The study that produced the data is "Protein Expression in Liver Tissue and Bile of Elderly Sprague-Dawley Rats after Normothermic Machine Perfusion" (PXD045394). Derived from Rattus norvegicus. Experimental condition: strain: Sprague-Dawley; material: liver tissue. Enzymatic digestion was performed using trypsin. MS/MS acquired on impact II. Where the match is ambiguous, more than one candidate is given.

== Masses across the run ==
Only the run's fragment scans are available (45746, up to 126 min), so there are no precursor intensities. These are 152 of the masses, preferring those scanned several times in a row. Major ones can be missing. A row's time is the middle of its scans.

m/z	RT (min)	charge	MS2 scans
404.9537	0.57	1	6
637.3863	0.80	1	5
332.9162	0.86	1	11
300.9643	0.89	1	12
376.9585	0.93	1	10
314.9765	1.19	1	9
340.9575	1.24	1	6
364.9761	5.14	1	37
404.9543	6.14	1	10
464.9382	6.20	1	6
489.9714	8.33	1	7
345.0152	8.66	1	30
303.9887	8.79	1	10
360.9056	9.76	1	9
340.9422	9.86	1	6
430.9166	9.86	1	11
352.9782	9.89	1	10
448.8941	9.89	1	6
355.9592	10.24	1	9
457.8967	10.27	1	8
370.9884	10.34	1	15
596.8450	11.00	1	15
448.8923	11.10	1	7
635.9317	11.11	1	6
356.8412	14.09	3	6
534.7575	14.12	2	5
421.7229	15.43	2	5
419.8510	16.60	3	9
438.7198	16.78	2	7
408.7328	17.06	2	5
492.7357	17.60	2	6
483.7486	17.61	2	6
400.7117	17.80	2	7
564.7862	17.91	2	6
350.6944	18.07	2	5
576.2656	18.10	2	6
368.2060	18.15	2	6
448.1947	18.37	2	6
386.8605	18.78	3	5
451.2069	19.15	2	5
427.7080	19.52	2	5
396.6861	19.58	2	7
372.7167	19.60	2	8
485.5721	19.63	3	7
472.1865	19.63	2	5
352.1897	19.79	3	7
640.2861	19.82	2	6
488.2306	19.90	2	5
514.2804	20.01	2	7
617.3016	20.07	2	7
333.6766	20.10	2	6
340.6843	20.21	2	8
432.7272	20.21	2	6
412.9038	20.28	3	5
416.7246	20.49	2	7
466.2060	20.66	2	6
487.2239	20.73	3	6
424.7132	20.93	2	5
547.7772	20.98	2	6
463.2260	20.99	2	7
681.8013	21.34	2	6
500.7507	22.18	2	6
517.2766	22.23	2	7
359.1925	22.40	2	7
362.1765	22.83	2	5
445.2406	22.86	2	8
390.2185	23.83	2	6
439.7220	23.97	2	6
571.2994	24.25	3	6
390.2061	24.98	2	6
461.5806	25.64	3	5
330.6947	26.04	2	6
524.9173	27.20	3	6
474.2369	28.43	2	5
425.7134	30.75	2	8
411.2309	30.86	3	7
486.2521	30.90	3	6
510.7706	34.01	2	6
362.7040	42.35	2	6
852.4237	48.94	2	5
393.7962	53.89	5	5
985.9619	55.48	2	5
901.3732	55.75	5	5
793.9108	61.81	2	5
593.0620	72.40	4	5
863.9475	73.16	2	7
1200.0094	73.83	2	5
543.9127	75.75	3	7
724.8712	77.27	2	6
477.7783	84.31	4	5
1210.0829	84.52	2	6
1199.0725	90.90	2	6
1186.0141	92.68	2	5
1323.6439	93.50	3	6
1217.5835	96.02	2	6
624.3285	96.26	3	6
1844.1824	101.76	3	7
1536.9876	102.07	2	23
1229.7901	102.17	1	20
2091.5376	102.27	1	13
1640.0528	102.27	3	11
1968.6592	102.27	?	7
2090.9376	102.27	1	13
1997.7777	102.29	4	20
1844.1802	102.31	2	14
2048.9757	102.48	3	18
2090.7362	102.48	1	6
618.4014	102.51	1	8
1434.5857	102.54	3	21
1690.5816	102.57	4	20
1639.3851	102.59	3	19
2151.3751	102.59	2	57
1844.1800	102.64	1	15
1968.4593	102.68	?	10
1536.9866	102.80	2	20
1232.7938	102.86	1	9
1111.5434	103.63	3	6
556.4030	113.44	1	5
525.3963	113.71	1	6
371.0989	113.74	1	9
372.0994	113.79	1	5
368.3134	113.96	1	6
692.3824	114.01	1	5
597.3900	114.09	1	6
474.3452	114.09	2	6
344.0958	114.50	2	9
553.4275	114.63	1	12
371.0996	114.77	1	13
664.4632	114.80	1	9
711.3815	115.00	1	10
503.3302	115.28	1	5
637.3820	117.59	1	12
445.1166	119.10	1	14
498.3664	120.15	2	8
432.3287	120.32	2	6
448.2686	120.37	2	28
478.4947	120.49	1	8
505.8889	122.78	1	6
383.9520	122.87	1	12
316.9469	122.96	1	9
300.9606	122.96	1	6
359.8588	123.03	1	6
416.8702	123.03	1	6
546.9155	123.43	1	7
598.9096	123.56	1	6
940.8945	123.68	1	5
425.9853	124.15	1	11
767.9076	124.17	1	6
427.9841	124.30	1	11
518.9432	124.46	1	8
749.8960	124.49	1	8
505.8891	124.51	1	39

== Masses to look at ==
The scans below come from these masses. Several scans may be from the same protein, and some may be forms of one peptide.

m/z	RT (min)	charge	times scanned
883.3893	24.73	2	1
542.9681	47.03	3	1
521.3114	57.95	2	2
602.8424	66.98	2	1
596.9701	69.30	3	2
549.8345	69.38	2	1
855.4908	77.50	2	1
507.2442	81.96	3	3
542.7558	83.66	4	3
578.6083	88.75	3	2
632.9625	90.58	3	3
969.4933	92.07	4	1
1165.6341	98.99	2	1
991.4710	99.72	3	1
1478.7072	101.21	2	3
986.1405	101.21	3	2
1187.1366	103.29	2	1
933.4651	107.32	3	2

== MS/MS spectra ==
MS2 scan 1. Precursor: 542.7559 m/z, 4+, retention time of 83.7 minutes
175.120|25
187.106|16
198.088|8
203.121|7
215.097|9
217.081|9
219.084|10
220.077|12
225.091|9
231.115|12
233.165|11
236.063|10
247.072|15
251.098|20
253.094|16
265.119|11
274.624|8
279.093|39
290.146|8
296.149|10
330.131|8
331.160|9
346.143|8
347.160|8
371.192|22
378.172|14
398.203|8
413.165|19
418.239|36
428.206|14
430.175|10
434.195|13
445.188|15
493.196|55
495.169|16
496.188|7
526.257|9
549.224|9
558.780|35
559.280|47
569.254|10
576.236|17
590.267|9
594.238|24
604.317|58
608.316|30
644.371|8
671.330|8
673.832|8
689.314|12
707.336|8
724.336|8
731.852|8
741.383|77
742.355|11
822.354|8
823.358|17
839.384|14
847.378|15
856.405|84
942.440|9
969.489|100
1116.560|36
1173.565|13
Shortlist:
#1 YDVDTLDMVFLDHWKDR 99%
From: Catechol O-methyltransferase (Comt, P22734)
Explained peaks:
  175.120 y_1
  290.146 y_2
  418.239 y_3
  604.317 y_4
  741.383 y_5
  371.192 y_5++
  856.405 y_6
  969.489 y_7
  1116.560 y_8
  558.780 y_8++
  608.316 y_9++
  673.832 y_10++
  559.280 y_13+++
  279.093 b_2
  378.172 b_3
  493.196 b_4
  594.238 b_5
  707.336 b_6
  822.354 b_7
  839.384 y_6-NH3
  576.236 b_5-H2O
  689.314 b_6-H2O
  251.098 a_2
  203.121 int. MV-CO
  217.081 int. DT
  231.115 int. MV
  247.072 int. DM
  253.094 int. DH
  330.131 int. DVD
  346.143 int. DMV

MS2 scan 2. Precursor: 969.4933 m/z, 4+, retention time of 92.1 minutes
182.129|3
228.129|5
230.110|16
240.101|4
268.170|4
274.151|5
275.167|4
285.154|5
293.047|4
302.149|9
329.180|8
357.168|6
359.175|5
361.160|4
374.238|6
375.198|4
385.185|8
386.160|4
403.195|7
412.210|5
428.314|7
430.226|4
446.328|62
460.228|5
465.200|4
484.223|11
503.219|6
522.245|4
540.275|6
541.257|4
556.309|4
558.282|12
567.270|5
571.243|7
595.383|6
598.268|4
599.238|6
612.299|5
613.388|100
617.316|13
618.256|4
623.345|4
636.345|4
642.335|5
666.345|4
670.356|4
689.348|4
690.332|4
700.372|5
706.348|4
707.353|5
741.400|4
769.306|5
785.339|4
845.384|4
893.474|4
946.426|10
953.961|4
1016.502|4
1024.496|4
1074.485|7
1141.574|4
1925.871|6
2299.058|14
Shortlist:
#1 TQVTQMQEQVPGFTPGLAILQVGDRDDSNLYINVK 60%
#2 another sequence or form 40%
From: C-1-tetrahydrofolate synthase, cytoplasmic (Mthfd1, P27653), if the peptide is right
Explained peaks:
  230.110 b_2
  329.180 b_3
  430.226 b_4
  558.282 b_5
  946.426 b_8
  1074.485 b_9
  412.210 b_4-H2O
  540.275 b_5-H2O
  541.257 b_5-NH3

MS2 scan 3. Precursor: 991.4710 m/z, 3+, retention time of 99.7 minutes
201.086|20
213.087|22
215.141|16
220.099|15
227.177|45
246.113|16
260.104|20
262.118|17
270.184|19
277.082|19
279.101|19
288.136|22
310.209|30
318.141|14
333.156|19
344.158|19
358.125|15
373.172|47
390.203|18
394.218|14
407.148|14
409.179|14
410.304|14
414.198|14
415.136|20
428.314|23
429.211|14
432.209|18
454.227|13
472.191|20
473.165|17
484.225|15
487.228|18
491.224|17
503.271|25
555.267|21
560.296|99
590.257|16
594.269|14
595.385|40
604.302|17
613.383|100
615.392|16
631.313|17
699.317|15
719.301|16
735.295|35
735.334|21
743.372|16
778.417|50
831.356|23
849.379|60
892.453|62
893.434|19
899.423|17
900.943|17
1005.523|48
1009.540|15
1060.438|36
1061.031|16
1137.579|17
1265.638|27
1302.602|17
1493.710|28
Shortlist:
#1 LLTM[+15.9949]EMNPDYAAITQQMLNFAGLQDK 80%
#2 LLTMEM[+15.9949]NPDYAAITQQMLNFAGLQDK 10%
From: Catechol O-methyltransferase (Comt, P22734)
Explained peaks, taking the likeliest candidate:
  390.203 y_3
  560.296 y_5
  778.417 y_7
  892.453 y_8
  1005.523 y_9
  503.271 y_9++
  227.177 b_2
  604.302 b_5
  735.334 b_6
  849.379 b_7
  373.172 y_3-NH3
  310.209 b_3-H2O
  1302.602 b_12-CH4SO
  333.156 int. NFA
  414.198 int. GLQD

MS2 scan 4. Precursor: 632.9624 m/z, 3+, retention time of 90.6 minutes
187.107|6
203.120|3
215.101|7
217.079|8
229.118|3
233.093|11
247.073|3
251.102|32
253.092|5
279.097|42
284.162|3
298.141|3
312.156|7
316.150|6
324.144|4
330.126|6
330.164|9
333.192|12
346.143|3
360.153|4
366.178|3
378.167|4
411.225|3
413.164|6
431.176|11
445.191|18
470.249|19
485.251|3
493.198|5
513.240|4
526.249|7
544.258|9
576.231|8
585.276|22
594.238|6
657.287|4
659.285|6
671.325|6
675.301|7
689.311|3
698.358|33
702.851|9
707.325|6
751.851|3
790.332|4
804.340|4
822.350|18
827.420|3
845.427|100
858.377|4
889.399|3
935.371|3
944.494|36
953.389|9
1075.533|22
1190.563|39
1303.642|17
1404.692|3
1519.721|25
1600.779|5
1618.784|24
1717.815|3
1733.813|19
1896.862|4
Against scan 1, the neutral mass is about 271.13 Da lighter. Shared peaks include scan 1's b_2, b_3, b_5, b_6 and b_7. Shifted by that mass: that scan's y_4 to 333.192 (y_2 here), y_5 to 470.249 (y_3 here), y_6 to 585.276 (y_4 here), y_7 to 698.358 (y_5 here), y_8 to 845.427 (y_6 here).
Shortlist:
#1 YDVDTLDMVFLDHWK 99%
From: Catechol O-methyltransferase (Comt, P22734)
Explained peaks:
  333.192 y_2
  470.249 y_3
  585.276 y_4
  698.358 y_5
  845.427 y_6
  944.494 y_7
  1075.533 y_8
  1190.563 y_9
  1303.642 y_10
  1404.692 y_11
  702.851 y_11++
  1519.721 y_12
  1618.784 y_13
  1733.813 y_14
  279.097 b_2
  378.167 b_3
  594.238 b_5
  707.325 b_6
  822.350 b_7
  953.389 b_8
  827.420 y_6-H2O
  751.851 y_12-NH3++
  1600.779 y_13-H2O
  360.153 b_3-H2O
  576.231 b_5-H2O
  689.311 b_6-H2O
  804.340 b_7-H2O
  935.371 b_8-H2O
  251.102 a_2
  187.107 int. DV-CO
  215.101 int. DV
  217.079 int. DT
  229.118 int. LD
  247.073 int. DM
  253.092 int. DH
  298.141 int. VDT-H2O
  312.156 int. DTL-H2O
  316.150 int. VDT
  324.144 int. HW
  330.126 int. DVD
  330.164 int. DTL
  346.143 int. DMV
  366.178 int. LDH
  431.176 int. DVDT
  445.191 int. DTLD
  513.240 int. FLDH

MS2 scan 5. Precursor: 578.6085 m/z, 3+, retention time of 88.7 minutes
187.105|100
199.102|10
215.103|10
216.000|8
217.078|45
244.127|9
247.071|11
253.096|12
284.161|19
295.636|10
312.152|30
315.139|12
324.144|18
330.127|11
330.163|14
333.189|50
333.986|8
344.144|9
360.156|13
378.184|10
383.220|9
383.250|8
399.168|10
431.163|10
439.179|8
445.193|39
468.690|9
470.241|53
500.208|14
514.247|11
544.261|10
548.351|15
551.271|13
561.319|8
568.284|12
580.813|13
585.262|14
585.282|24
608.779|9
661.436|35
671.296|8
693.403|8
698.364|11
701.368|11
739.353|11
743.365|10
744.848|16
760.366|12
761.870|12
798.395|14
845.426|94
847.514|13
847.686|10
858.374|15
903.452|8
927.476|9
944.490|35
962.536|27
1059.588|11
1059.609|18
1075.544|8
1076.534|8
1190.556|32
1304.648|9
Compared with scan 4, the neutral mass is about 163.06 Da lighter. The peaks in common include that scan's y_2, y_4, y_5, y_6, y_7, y_8 and y_9. Shifted by that mass: scan 4's b_3 to 215.103 (b_2 here), b_6 to 544.261 (b_5 here).
Shortlist:
#1 DVDTLDMVFLDHWK 99%
From: Catechol O-methyltransferase (Comt, P22734)
Explained peaks:
  333.189 y_2
  585.282 y_4
  698.364 y_5
  845.426 y_6
  944.490 y_7
  1075.544 y_8
  1190.556 y_9
  760.366 y_12++
  215.103 b_2
  330.127 b_3
  544.261 b_5
  927.476 y_7-NH3
  187.105 a_2
  330.163 int. DTL
  360.156 int. LDM
  378.184 int. MVF
  445.193 int. DTLD

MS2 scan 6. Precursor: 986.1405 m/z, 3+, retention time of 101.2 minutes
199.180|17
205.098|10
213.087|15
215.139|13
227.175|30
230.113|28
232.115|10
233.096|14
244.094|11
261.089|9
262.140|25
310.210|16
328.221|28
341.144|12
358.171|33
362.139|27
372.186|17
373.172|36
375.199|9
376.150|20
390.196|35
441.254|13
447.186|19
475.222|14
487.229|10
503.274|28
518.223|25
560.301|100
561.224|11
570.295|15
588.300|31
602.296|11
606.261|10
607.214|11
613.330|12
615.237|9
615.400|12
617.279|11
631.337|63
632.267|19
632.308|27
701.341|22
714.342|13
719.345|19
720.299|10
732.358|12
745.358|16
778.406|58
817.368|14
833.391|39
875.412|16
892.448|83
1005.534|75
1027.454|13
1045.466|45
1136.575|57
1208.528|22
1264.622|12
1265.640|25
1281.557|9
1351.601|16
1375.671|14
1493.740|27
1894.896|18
Shortlist:
#1 LLTMEMNPDYAAITQQMLNFAGLQDK 99%
From: Catechol O-methyltransferase (Comt, P22734)
Explained peaks:
  262.140 y_2
  390.196 y_3
  503.274 y_4
  560.301 y_5
  631.337 y_6
  778.406 y_7
  892.448 y_8
  1005.534 y_9
  1136.575 y_10
  1264.622 y_11
  1493.740 y_13
  227.175 b_2
  328.221 b_3
  588.300 b_5
  719.345 b_6
  833.391 b_7
  1045.466 b_9
  1208.528 b_10
  372.186 y_3-H2O
  373.172 y_3-NH3
  613.330 y_6-H2O
  1375.671 y_12-NH3
  310.210 b_3-H2O
  441.254 b_4-H2O
  570.295 b_5-H2O
  701.341 b_6-H2O
  1027.454 b_9-H2O
  199.180 a_2
  205.098 int. TM-CO
  213.087 int. PD
  215.139 int. LT
  230.113 int. TQ
  233.096 int. TM
  244.094 int. QD
  261.089 int. ME
  358.171 int. TQQ
  362.139 int. TME
  375.199 int. LNF
  376.150 int. PDY
  447.186 int. PDYA
  475.222 int. LTME
  487.229 int. QMLN
  518.223 int. PDYAA

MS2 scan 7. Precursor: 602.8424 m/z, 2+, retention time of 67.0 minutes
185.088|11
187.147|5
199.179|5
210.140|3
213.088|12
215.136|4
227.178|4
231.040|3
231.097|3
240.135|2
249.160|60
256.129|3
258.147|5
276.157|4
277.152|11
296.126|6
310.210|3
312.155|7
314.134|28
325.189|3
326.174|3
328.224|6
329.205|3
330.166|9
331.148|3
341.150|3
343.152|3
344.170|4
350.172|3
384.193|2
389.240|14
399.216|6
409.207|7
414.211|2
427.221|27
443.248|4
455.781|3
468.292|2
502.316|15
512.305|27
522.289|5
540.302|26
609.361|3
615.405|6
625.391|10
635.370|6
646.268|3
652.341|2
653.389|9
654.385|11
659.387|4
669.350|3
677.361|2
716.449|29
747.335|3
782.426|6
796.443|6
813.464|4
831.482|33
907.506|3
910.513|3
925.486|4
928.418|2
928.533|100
Shortlist:
#1 YLPDTLLLEK 99%
From: Catechol O-methyltransferase (Comt, P22734)
Explained peaks:
  276.157 y_2
  389.240 y_3
  502.316 y_4
  615.405 y_5
  716.449 y_6
  831.482 y_7
  928.533 y_8
  277.152 b_2
  258.147 y_2-H2O
  813.464 y_7-H2O
  910.513 y_8-H2O
  512.305 y_9-H2O++
  249.160 a_2
  213.088 int. PD
  310.210 int. TLL-H2O
  312.155 int. DTL-H2O
  314.134 int. PDT
  328.224 int. TLL
  330.166 int. DTL
  427.221 int. LPDT
  443.248 int. DTLL
  540.302 int. PDTLL
  653.389 int. PDTLLL

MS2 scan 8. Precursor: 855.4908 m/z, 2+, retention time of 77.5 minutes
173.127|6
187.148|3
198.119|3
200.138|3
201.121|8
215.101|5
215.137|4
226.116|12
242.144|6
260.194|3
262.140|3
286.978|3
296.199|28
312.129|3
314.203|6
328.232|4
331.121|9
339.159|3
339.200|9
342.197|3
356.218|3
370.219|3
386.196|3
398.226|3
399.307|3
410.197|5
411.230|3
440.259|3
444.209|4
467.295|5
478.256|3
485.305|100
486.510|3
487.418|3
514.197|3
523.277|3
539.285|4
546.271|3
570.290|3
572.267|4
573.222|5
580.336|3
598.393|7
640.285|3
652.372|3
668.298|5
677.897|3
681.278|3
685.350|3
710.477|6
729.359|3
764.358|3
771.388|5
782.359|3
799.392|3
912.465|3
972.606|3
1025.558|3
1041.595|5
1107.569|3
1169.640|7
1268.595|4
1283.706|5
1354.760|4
Shortlist:
#1 VTILNGASQDLIPQLK 99%
From: Catechol O-methyltransferase (Comt, P22734)
Explained peaks:
  260.194 y_2
  485.305 y_4
  598.393 y_5
  1041.595 y_9
  1169.640 y_11
  1283.706 y_12
  201.121 b_2
  314.203 b_3
  467.295 y_4-H2O
  296.199 b_3-H2O
  580.336 b_6-H2O
  652.372 b_7-NH3
  173.127 a_2
  215.137 int. TI
  226.116 int. PQ
  331.121 int. SQD
  339.200 int. IPQ
  342.197 int. DLI

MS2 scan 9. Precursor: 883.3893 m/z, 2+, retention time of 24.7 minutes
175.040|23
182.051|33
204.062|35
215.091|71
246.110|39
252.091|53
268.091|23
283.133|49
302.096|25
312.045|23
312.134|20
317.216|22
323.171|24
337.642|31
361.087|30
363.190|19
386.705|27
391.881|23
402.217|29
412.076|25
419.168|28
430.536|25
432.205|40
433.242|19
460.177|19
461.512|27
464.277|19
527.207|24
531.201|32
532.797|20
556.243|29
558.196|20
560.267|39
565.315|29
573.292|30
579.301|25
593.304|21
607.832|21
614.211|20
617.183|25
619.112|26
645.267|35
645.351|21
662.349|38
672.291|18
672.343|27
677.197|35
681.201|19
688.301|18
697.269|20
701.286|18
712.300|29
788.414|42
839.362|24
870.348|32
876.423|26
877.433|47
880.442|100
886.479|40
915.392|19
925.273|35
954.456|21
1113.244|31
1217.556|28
Shortlist:
#1 SASSDTSEELNAQDSPK 60%
#2 another sequence or form 40%
From: Na(+)/H(+) exchange regulatory cofactor NHE-RF1 (Nherf1, Q9JJ19), if the peptide is right
Explained peaks:
  1217.556 y_11
  246.110 b_3
  531.201 b_6-H2O

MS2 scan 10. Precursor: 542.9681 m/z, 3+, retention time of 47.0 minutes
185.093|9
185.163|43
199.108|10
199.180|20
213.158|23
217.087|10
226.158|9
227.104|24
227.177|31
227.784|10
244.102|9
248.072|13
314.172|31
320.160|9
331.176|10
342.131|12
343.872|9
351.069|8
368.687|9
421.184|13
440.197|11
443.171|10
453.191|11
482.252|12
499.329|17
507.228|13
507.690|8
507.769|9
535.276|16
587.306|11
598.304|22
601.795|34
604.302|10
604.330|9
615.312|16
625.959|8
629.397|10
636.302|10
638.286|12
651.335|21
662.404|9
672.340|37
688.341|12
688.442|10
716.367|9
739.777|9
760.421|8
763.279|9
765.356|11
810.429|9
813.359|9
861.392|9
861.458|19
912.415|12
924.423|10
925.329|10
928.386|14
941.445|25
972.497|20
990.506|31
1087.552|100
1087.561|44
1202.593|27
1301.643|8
Shortlist:
#1 LLVVDPETDEQLKK 99%
From: Na(+)/H(+) exchange regulatory cofactor NHE-RF1 (Nherf1, Q9JJ19)
Explained peaks:
  760.421 y_6
  861.458 y_7
  990.506 y_8
  1087.561 y_9
  1202.593 y_10
  601.795 y_10++
  1301.643 y_11
  651.335 y_11++
  227.177 b_2
  499.329 y_4-NH3
  972.497 y_8-H2O
  535.276 y_9-H2O++
  199.180 a_2
  314.172 int. VVD
  342.131 int. DPE

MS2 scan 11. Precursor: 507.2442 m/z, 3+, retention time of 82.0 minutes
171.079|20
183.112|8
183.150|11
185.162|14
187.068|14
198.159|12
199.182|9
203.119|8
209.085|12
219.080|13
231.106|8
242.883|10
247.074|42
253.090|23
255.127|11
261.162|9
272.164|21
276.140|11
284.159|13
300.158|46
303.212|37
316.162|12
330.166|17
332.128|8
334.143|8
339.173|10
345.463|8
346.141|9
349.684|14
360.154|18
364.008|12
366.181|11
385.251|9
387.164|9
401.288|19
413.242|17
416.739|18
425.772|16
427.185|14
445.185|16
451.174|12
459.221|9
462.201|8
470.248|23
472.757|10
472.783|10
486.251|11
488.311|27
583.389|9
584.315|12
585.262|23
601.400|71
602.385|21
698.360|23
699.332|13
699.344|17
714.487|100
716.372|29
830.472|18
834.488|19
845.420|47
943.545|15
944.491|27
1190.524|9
Relative to scan 5, the neutral mass is about 214.09 Da lighter. Shared peaks include scan 5's y_5, y_6 and y_7. Moved by the same mass: that scan's b_5 to 330.166 (b_3 here).
Shortlist:
#1 DTLDMVFLDHWK 99%
From: Catechol O-methyltransferase (Comt, P22734)
Explained peaks:
  470.248 y_3
  698.360 y_5
  349.684 y_5++
  845.420 y_6
  944.491 y_7
  472.757 y_7++
  330.166 b_3
  445.185 b_4
  316.162 y_2-NH3
  427.185 b_4-H2O
  585.262 b_10-H2O++

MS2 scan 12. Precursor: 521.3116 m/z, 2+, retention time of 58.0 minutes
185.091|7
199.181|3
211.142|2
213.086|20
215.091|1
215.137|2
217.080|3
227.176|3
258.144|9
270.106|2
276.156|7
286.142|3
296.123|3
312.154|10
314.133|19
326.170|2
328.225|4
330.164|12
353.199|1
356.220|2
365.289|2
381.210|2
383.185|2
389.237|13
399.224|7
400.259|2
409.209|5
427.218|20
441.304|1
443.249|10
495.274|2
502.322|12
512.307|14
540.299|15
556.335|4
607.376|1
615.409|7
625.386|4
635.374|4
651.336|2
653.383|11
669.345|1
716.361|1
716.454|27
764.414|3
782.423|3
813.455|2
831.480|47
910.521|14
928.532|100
Relative to scan 7, the neutral mass is about 163.06 Da lighter. Recurring here: that scan's y_2, y_3, y_4, y_5, y_6, y_7 and y_8.
Shortlist:
#1 LPDTLLLEK 99%
From: Catechol O-methyltransferase (Comt, P22734)
Explained peaks:
  276.156 y_2
  389.237 y_3
  502.322 y_4
  615.409 y_5
  716.454 y_6
  831.480 y_7
  928.532 y_8
  211.142 b_2
  326.170 b_3
  427.218 b_4
  540.299 b_5
  653.383 b_6
  258.144 y_2-H2O
  910.521 y_8-H2O
  409.209 b_4-H2O
  635.374 b_6-H2O
  399.224 a_4
  625.386 a_6
  512.307 p-H2O++
  185.091 int. PD-CO
  199.181 int. LL-CO
  213.086 int. PD
  215.137 int. TL
  217.080 int. DT
  227.176 int. LL
  296.123 int. PDT-H2O
  312.154 int. DTL-H2O
  314.133 int. PDT
  328.225 int. TLL
  330.164 int. DTL
  356.220 int. LLE
  441.304 int. TLLL
  443.249 int. DTLL

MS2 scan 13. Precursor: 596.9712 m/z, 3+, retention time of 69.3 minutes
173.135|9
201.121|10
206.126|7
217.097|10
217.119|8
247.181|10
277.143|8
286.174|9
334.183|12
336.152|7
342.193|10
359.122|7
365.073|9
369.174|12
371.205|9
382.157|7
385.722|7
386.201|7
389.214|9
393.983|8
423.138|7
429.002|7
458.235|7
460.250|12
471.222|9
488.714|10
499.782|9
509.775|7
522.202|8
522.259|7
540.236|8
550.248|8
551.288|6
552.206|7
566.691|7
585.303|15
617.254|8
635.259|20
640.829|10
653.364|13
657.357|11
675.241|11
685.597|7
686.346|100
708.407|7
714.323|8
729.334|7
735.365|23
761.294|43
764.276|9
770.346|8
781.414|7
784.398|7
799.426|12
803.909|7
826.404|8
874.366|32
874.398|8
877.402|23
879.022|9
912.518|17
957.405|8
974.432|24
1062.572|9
Shortlist:
#1 IYGADDIELLPEAQNK 90%
From: C-1-tetrahydrofolate synthase, cytoplasmic (Mthfd1, P27653)
Explained peaks:
  389.214 y_3
  460.250 y_4
  686.346 y_6
  799.426 y_7
  912.518 y_8
  334.183 b_3
  635.259 b_6
  877.402 b_8
  371.205 y_3-H2O
  781.414 y_7-H2O
  617.254 b_6-H2O
  540.236 int. PEAQN

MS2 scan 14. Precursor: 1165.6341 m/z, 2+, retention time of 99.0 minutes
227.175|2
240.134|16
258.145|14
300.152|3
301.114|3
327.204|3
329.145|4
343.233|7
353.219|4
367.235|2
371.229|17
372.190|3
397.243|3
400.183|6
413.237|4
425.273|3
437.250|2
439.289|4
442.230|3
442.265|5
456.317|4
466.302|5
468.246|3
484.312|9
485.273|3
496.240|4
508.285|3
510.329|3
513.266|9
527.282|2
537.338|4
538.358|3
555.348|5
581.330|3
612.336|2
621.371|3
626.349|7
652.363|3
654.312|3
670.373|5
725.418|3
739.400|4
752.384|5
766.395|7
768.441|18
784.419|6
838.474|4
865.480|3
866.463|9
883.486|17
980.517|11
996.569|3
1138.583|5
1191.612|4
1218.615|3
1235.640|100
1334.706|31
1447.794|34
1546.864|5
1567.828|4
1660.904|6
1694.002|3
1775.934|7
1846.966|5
Shortlist:
#1 GTVLLADNVIVPGTPDFLAYVR 99%
From: Catechol O-methyltransferase (Comt, P22734)
Explained peaks:
  437.250 y_3
  508.285 y_4
  621.371 y_5
  768.441 y_6
  980.517 y_8
  1138.583 y_10
  1235.640 y_11
  1334.706 y_12
  1546.864 y_14
  1660.904 y_15
  1775.934 y_16
  1846.966 y_17
  258.145 b_3
  371.229 b_4
  484.312 b_5
  555.348 b_6
  670.373 b_7
  784.419 b_8
  883.486 b_9
  996.569 b_10
  1218.615 y_11-NH3
  240.134 b_3-H2O
  353.219 b_4-H2O
  466.302 b_5-H2O
  537.338 b_6-H2O
  652.363 b_7-H2O
  865.480 b_9-H2O
  866.463 b_9-NH3
  343.233 a_4
  456.317 a_5
  227.175 int. LL
  300.152 int. LAD
  301.114 int. ADN
  327.204 int. NVI
  329.145 int. DNV
  367.235 int. IVPG
  400.183 int. ADNV
  413.237 int. LLAD
  442.230 int. DNVI

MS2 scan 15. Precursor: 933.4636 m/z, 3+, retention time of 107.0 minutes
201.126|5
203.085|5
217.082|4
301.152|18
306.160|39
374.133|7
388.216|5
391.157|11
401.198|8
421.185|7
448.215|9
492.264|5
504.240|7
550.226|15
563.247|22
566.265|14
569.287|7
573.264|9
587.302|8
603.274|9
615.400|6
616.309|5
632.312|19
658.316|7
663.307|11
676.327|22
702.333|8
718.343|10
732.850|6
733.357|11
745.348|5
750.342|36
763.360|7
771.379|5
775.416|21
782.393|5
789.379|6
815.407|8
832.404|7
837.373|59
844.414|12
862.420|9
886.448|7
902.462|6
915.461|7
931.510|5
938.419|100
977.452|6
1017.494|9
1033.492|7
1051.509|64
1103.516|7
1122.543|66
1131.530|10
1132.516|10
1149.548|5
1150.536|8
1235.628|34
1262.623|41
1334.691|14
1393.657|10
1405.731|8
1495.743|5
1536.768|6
Shortlist:
#1 TAQFDISVASEIMAVLALTSSLEDMR 99%
From: C-1-tetrahydrofolate synthase, cytoplasmic (Mthfd1, P27653)
Explained peaks:
  306.160 y_2
  421.185 y_3
  550.226 y_4
  663.307 y_5
  750.342 y_6
  837.373 y_7
  938.419 y_8
  1051.509 y_9
  1122.543 y_10
  1235.628 y_11
  1334.691 y_12
  1405.731 y_13
  1536.768 y_14
  301.152 b_3
  448.215 b_4
  563.247 b_5
  676.327 b_6
  763.360 b_7
  862.420 b_8
  1149.548 b_11
  1262.623 b_12
  1393.657 b_13
  1033.492 y_9-H2O
  658.316 b_6-H2O
  745.348 b_7-H2O
  844.414 b_8-H2O
  915.461 b_9-H2O
  1131.530 b_11-H2O
  1132.516 b_11-NH3
  203.085 int. MA
  217.082 int. SE
  391.157 int. QFD
  401.198 int. ASEI
  504.240 int. QFDI

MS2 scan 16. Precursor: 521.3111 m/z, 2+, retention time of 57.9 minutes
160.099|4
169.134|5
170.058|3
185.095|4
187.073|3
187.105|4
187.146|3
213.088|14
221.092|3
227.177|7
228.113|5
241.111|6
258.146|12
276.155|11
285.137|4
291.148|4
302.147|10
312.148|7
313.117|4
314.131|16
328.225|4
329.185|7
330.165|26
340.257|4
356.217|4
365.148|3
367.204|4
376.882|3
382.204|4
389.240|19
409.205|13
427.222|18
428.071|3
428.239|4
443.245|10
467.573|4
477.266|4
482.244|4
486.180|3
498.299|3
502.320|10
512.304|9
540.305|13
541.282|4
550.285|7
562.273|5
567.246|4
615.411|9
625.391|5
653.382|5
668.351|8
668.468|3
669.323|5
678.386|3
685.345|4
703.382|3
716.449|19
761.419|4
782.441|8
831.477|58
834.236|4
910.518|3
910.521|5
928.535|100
Same precursor as scan 12 and at about the same time. Shared peaks include that scan's b_6, y_2, y_3, y_4, y_5, y_6, y_7 and y_8.
Shortlist:
#1 LPDTLLLEK 99%
From: Catechol O-methyltransferase (Comt, P22734)
Explained peaks:
  276.155 y_2
  389.240 y_3
  502.320 y_4
  615.411 y_5
  716.449 y_6
  831.477 y_7
  928.535 y_8
  427.222 b_4
  540.305 b_5
  653.382 b_6
  258.146 y_2-H2O
  910.521 y_8-H2O
  409.205 b_4-H2O
  625.391 a_6
  512.304 p-H2O++
  213.088 int. PD
  227.177 int. LL
  328.225 int. TLL
  330.165 int. DTL
  340.257 int. LLL
  356.217 int. LLE

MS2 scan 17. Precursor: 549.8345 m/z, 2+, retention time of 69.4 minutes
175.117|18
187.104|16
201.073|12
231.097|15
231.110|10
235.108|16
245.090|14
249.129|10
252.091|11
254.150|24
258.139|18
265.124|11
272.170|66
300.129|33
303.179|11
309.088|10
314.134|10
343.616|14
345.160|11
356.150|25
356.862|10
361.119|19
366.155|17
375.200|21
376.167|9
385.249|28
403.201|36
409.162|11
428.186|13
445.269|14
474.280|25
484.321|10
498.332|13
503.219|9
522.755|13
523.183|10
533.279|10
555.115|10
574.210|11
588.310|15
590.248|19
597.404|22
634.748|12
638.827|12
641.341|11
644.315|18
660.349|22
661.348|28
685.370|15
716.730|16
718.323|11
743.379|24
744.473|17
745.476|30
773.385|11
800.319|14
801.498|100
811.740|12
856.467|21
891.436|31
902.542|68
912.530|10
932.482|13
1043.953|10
Shortlist:
#1 VPTGFVLPIR 99%
From: C-1-tetrahydrofolate synthase, cytoplasmic (Mthfd1, P27653)
Explained peaks:
  175.117 y_1
  385.249 y_3
  498.332 y_4
  597.404 y_5
  744.473 y_6
  801.498 y_7
  902.542 y_8

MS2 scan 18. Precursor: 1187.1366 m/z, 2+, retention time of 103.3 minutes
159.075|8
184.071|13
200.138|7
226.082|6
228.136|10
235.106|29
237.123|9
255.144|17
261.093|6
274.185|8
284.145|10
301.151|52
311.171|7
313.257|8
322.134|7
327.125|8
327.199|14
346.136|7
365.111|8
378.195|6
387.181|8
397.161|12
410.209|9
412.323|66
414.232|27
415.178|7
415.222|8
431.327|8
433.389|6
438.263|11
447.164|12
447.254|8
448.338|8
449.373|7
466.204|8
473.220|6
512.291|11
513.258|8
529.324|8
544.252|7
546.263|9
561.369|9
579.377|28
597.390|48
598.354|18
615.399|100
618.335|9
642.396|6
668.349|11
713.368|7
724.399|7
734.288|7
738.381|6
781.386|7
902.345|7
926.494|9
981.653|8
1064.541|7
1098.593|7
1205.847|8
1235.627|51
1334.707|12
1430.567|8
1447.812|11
Shortlist:
#1 [+43.0058]-GTVLLADNVIVPGTPDFLAYVR 40%
#2 another sequence or form 60%
From: Catechol O-methyltransferase (Comt, P22734), if the peptide is right
Explained peaks:
  274.185 y_2
  1235.627 y_11
  1334.707 y_12
  1447.812 y_13
  724.399 y_13++
  301.151 b_3
  414.232 b_4
  598.354 b_6
  926.494 b_9
  1064.541 y_9-NH3
  184.071 b_2-H2O

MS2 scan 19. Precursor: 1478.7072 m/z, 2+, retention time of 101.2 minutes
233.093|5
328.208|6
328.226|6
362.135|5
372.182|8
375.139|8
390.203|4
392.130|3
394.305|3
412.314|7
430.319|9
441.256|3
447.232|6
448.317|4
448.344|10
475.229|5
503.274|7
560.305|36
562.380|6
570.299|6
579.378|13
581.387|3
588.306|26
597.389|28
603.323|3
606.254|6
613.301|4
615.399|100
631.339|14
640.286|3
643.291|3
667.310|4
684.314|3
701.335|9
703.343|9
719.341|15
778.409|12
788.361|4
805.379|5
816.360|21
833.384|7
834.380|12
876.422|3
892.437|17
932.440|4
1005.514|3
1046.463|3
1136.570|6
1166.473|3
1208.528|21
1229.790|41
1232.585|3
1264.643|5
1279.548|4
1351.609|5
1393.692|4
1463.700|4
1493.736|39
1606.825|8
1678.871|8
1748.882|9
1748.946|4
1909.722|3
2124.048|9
Same neutral mass as scan 6, in a different charge state and at about the same time. Shared peaks include that scan's y_4, y_5, y_6, y_7, y_8, y_10, y_11 and y_13.
Shortlist:
#1 LLTMEMNPDYAAITQQMLNFAGLQDK 99%
From: Catechol O-methyltransferase (Comt, P22734)
Explained peaks:
  390.203 y_3
  503.274 y_4
  560.305 y_5
  631.339 y_6
  778.409 y_7
  892.437 y_8
  1136.570 y_10
  1264.643 y_11
  1493.736 y_13
  1606.825 y_14
  1748.882 y_16
  2124.048 y_19
  328.226 b_3
  588.306 b_5
  719.341 b_6
  833.384 b_7
  1208.528 b_10
  1279.548 b_11
  1463.700 b_13
  372.182 y_3-H2O
  441.256 b_4-H2O
  570.299 b_5-H2O
  701.335 b_6-H2O
  816.360 b_7-NH3
  233.093 int. TM
  362.135 int. TME
  392.130 int. MEM

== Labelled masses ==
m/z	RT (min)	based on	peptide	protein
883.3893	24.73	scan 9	SASSDTSEELNAQDSPK (uncertain)	Nherf1, if the peptide is right
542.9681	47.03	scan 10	LLVVDPETDEQLKK	Nherf1
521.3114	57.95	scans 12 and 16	LPDTLLLEK	Comt
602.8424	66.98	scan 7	YLPDTLLLEK	Comt
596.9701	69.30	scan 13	IYGADDIELLPEAQNK	Mthfd1
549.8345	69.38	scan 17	VPTGFVLPIR	Mthfd1
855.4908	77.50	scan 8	VTILNGASQDLIPQLK	Comt
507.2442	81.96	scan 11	DTLDMVFLDHWK	Comt
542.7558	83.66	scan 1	YDVDTLDMVFLDHWKDR	Comt
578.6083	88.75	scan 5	DVDTLDMVFLDHWK	Comt
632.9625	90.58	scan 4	YDVDTLDMVFLDHWK	Comt
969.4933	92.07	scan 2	TQVTQMQEQVPGFTPGLAILQVGDRDDSNLYINVK (uncertain)	Mthfd1, if the peptide is right
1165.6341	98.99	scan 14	GTVLLADNVIVPGTPDFLAYVR	Comt
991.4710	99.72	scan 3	LLTM[+15.9949]EMNPDYAAITQQMLNFAGLQDK (site uncertain)	Comt
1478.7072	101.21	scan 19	LLTMEMNPDYAAITQQMLNFAGLQDK	Comt
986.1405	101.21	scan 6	LLTMEMNPDYAAITQQMLNFAGLQDK	Comt
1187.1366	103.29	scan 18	[+43.0058]-GTVLLADNVIVPGTPDFLAYVR (only a guess)	Comt, if the peptide is right
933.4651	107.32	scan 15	TAQFDISVASEIMAVLALTSSLEDMR	Mthfd1

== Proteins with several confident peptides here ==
- Scans 1, 3, 4, 5, 6, 7, 8, 11, 12, 14, 16 and 19: 9 peptides of Catechol O-methyltransferase (Comt, P22734). These scans cover residues 129-170, 173-199 and 206-227 of its 264 residues. Scan 18 may belong here too.
- Scans 13, 15 and 17: 3 peptides of C-1-tetrahydrofolate synthase, cytoplasmic (Mthfd1, P27653). These scans cover residues 558-583, 833-848 and 880-889 of its 935 residues. Scan 2 may belong here too.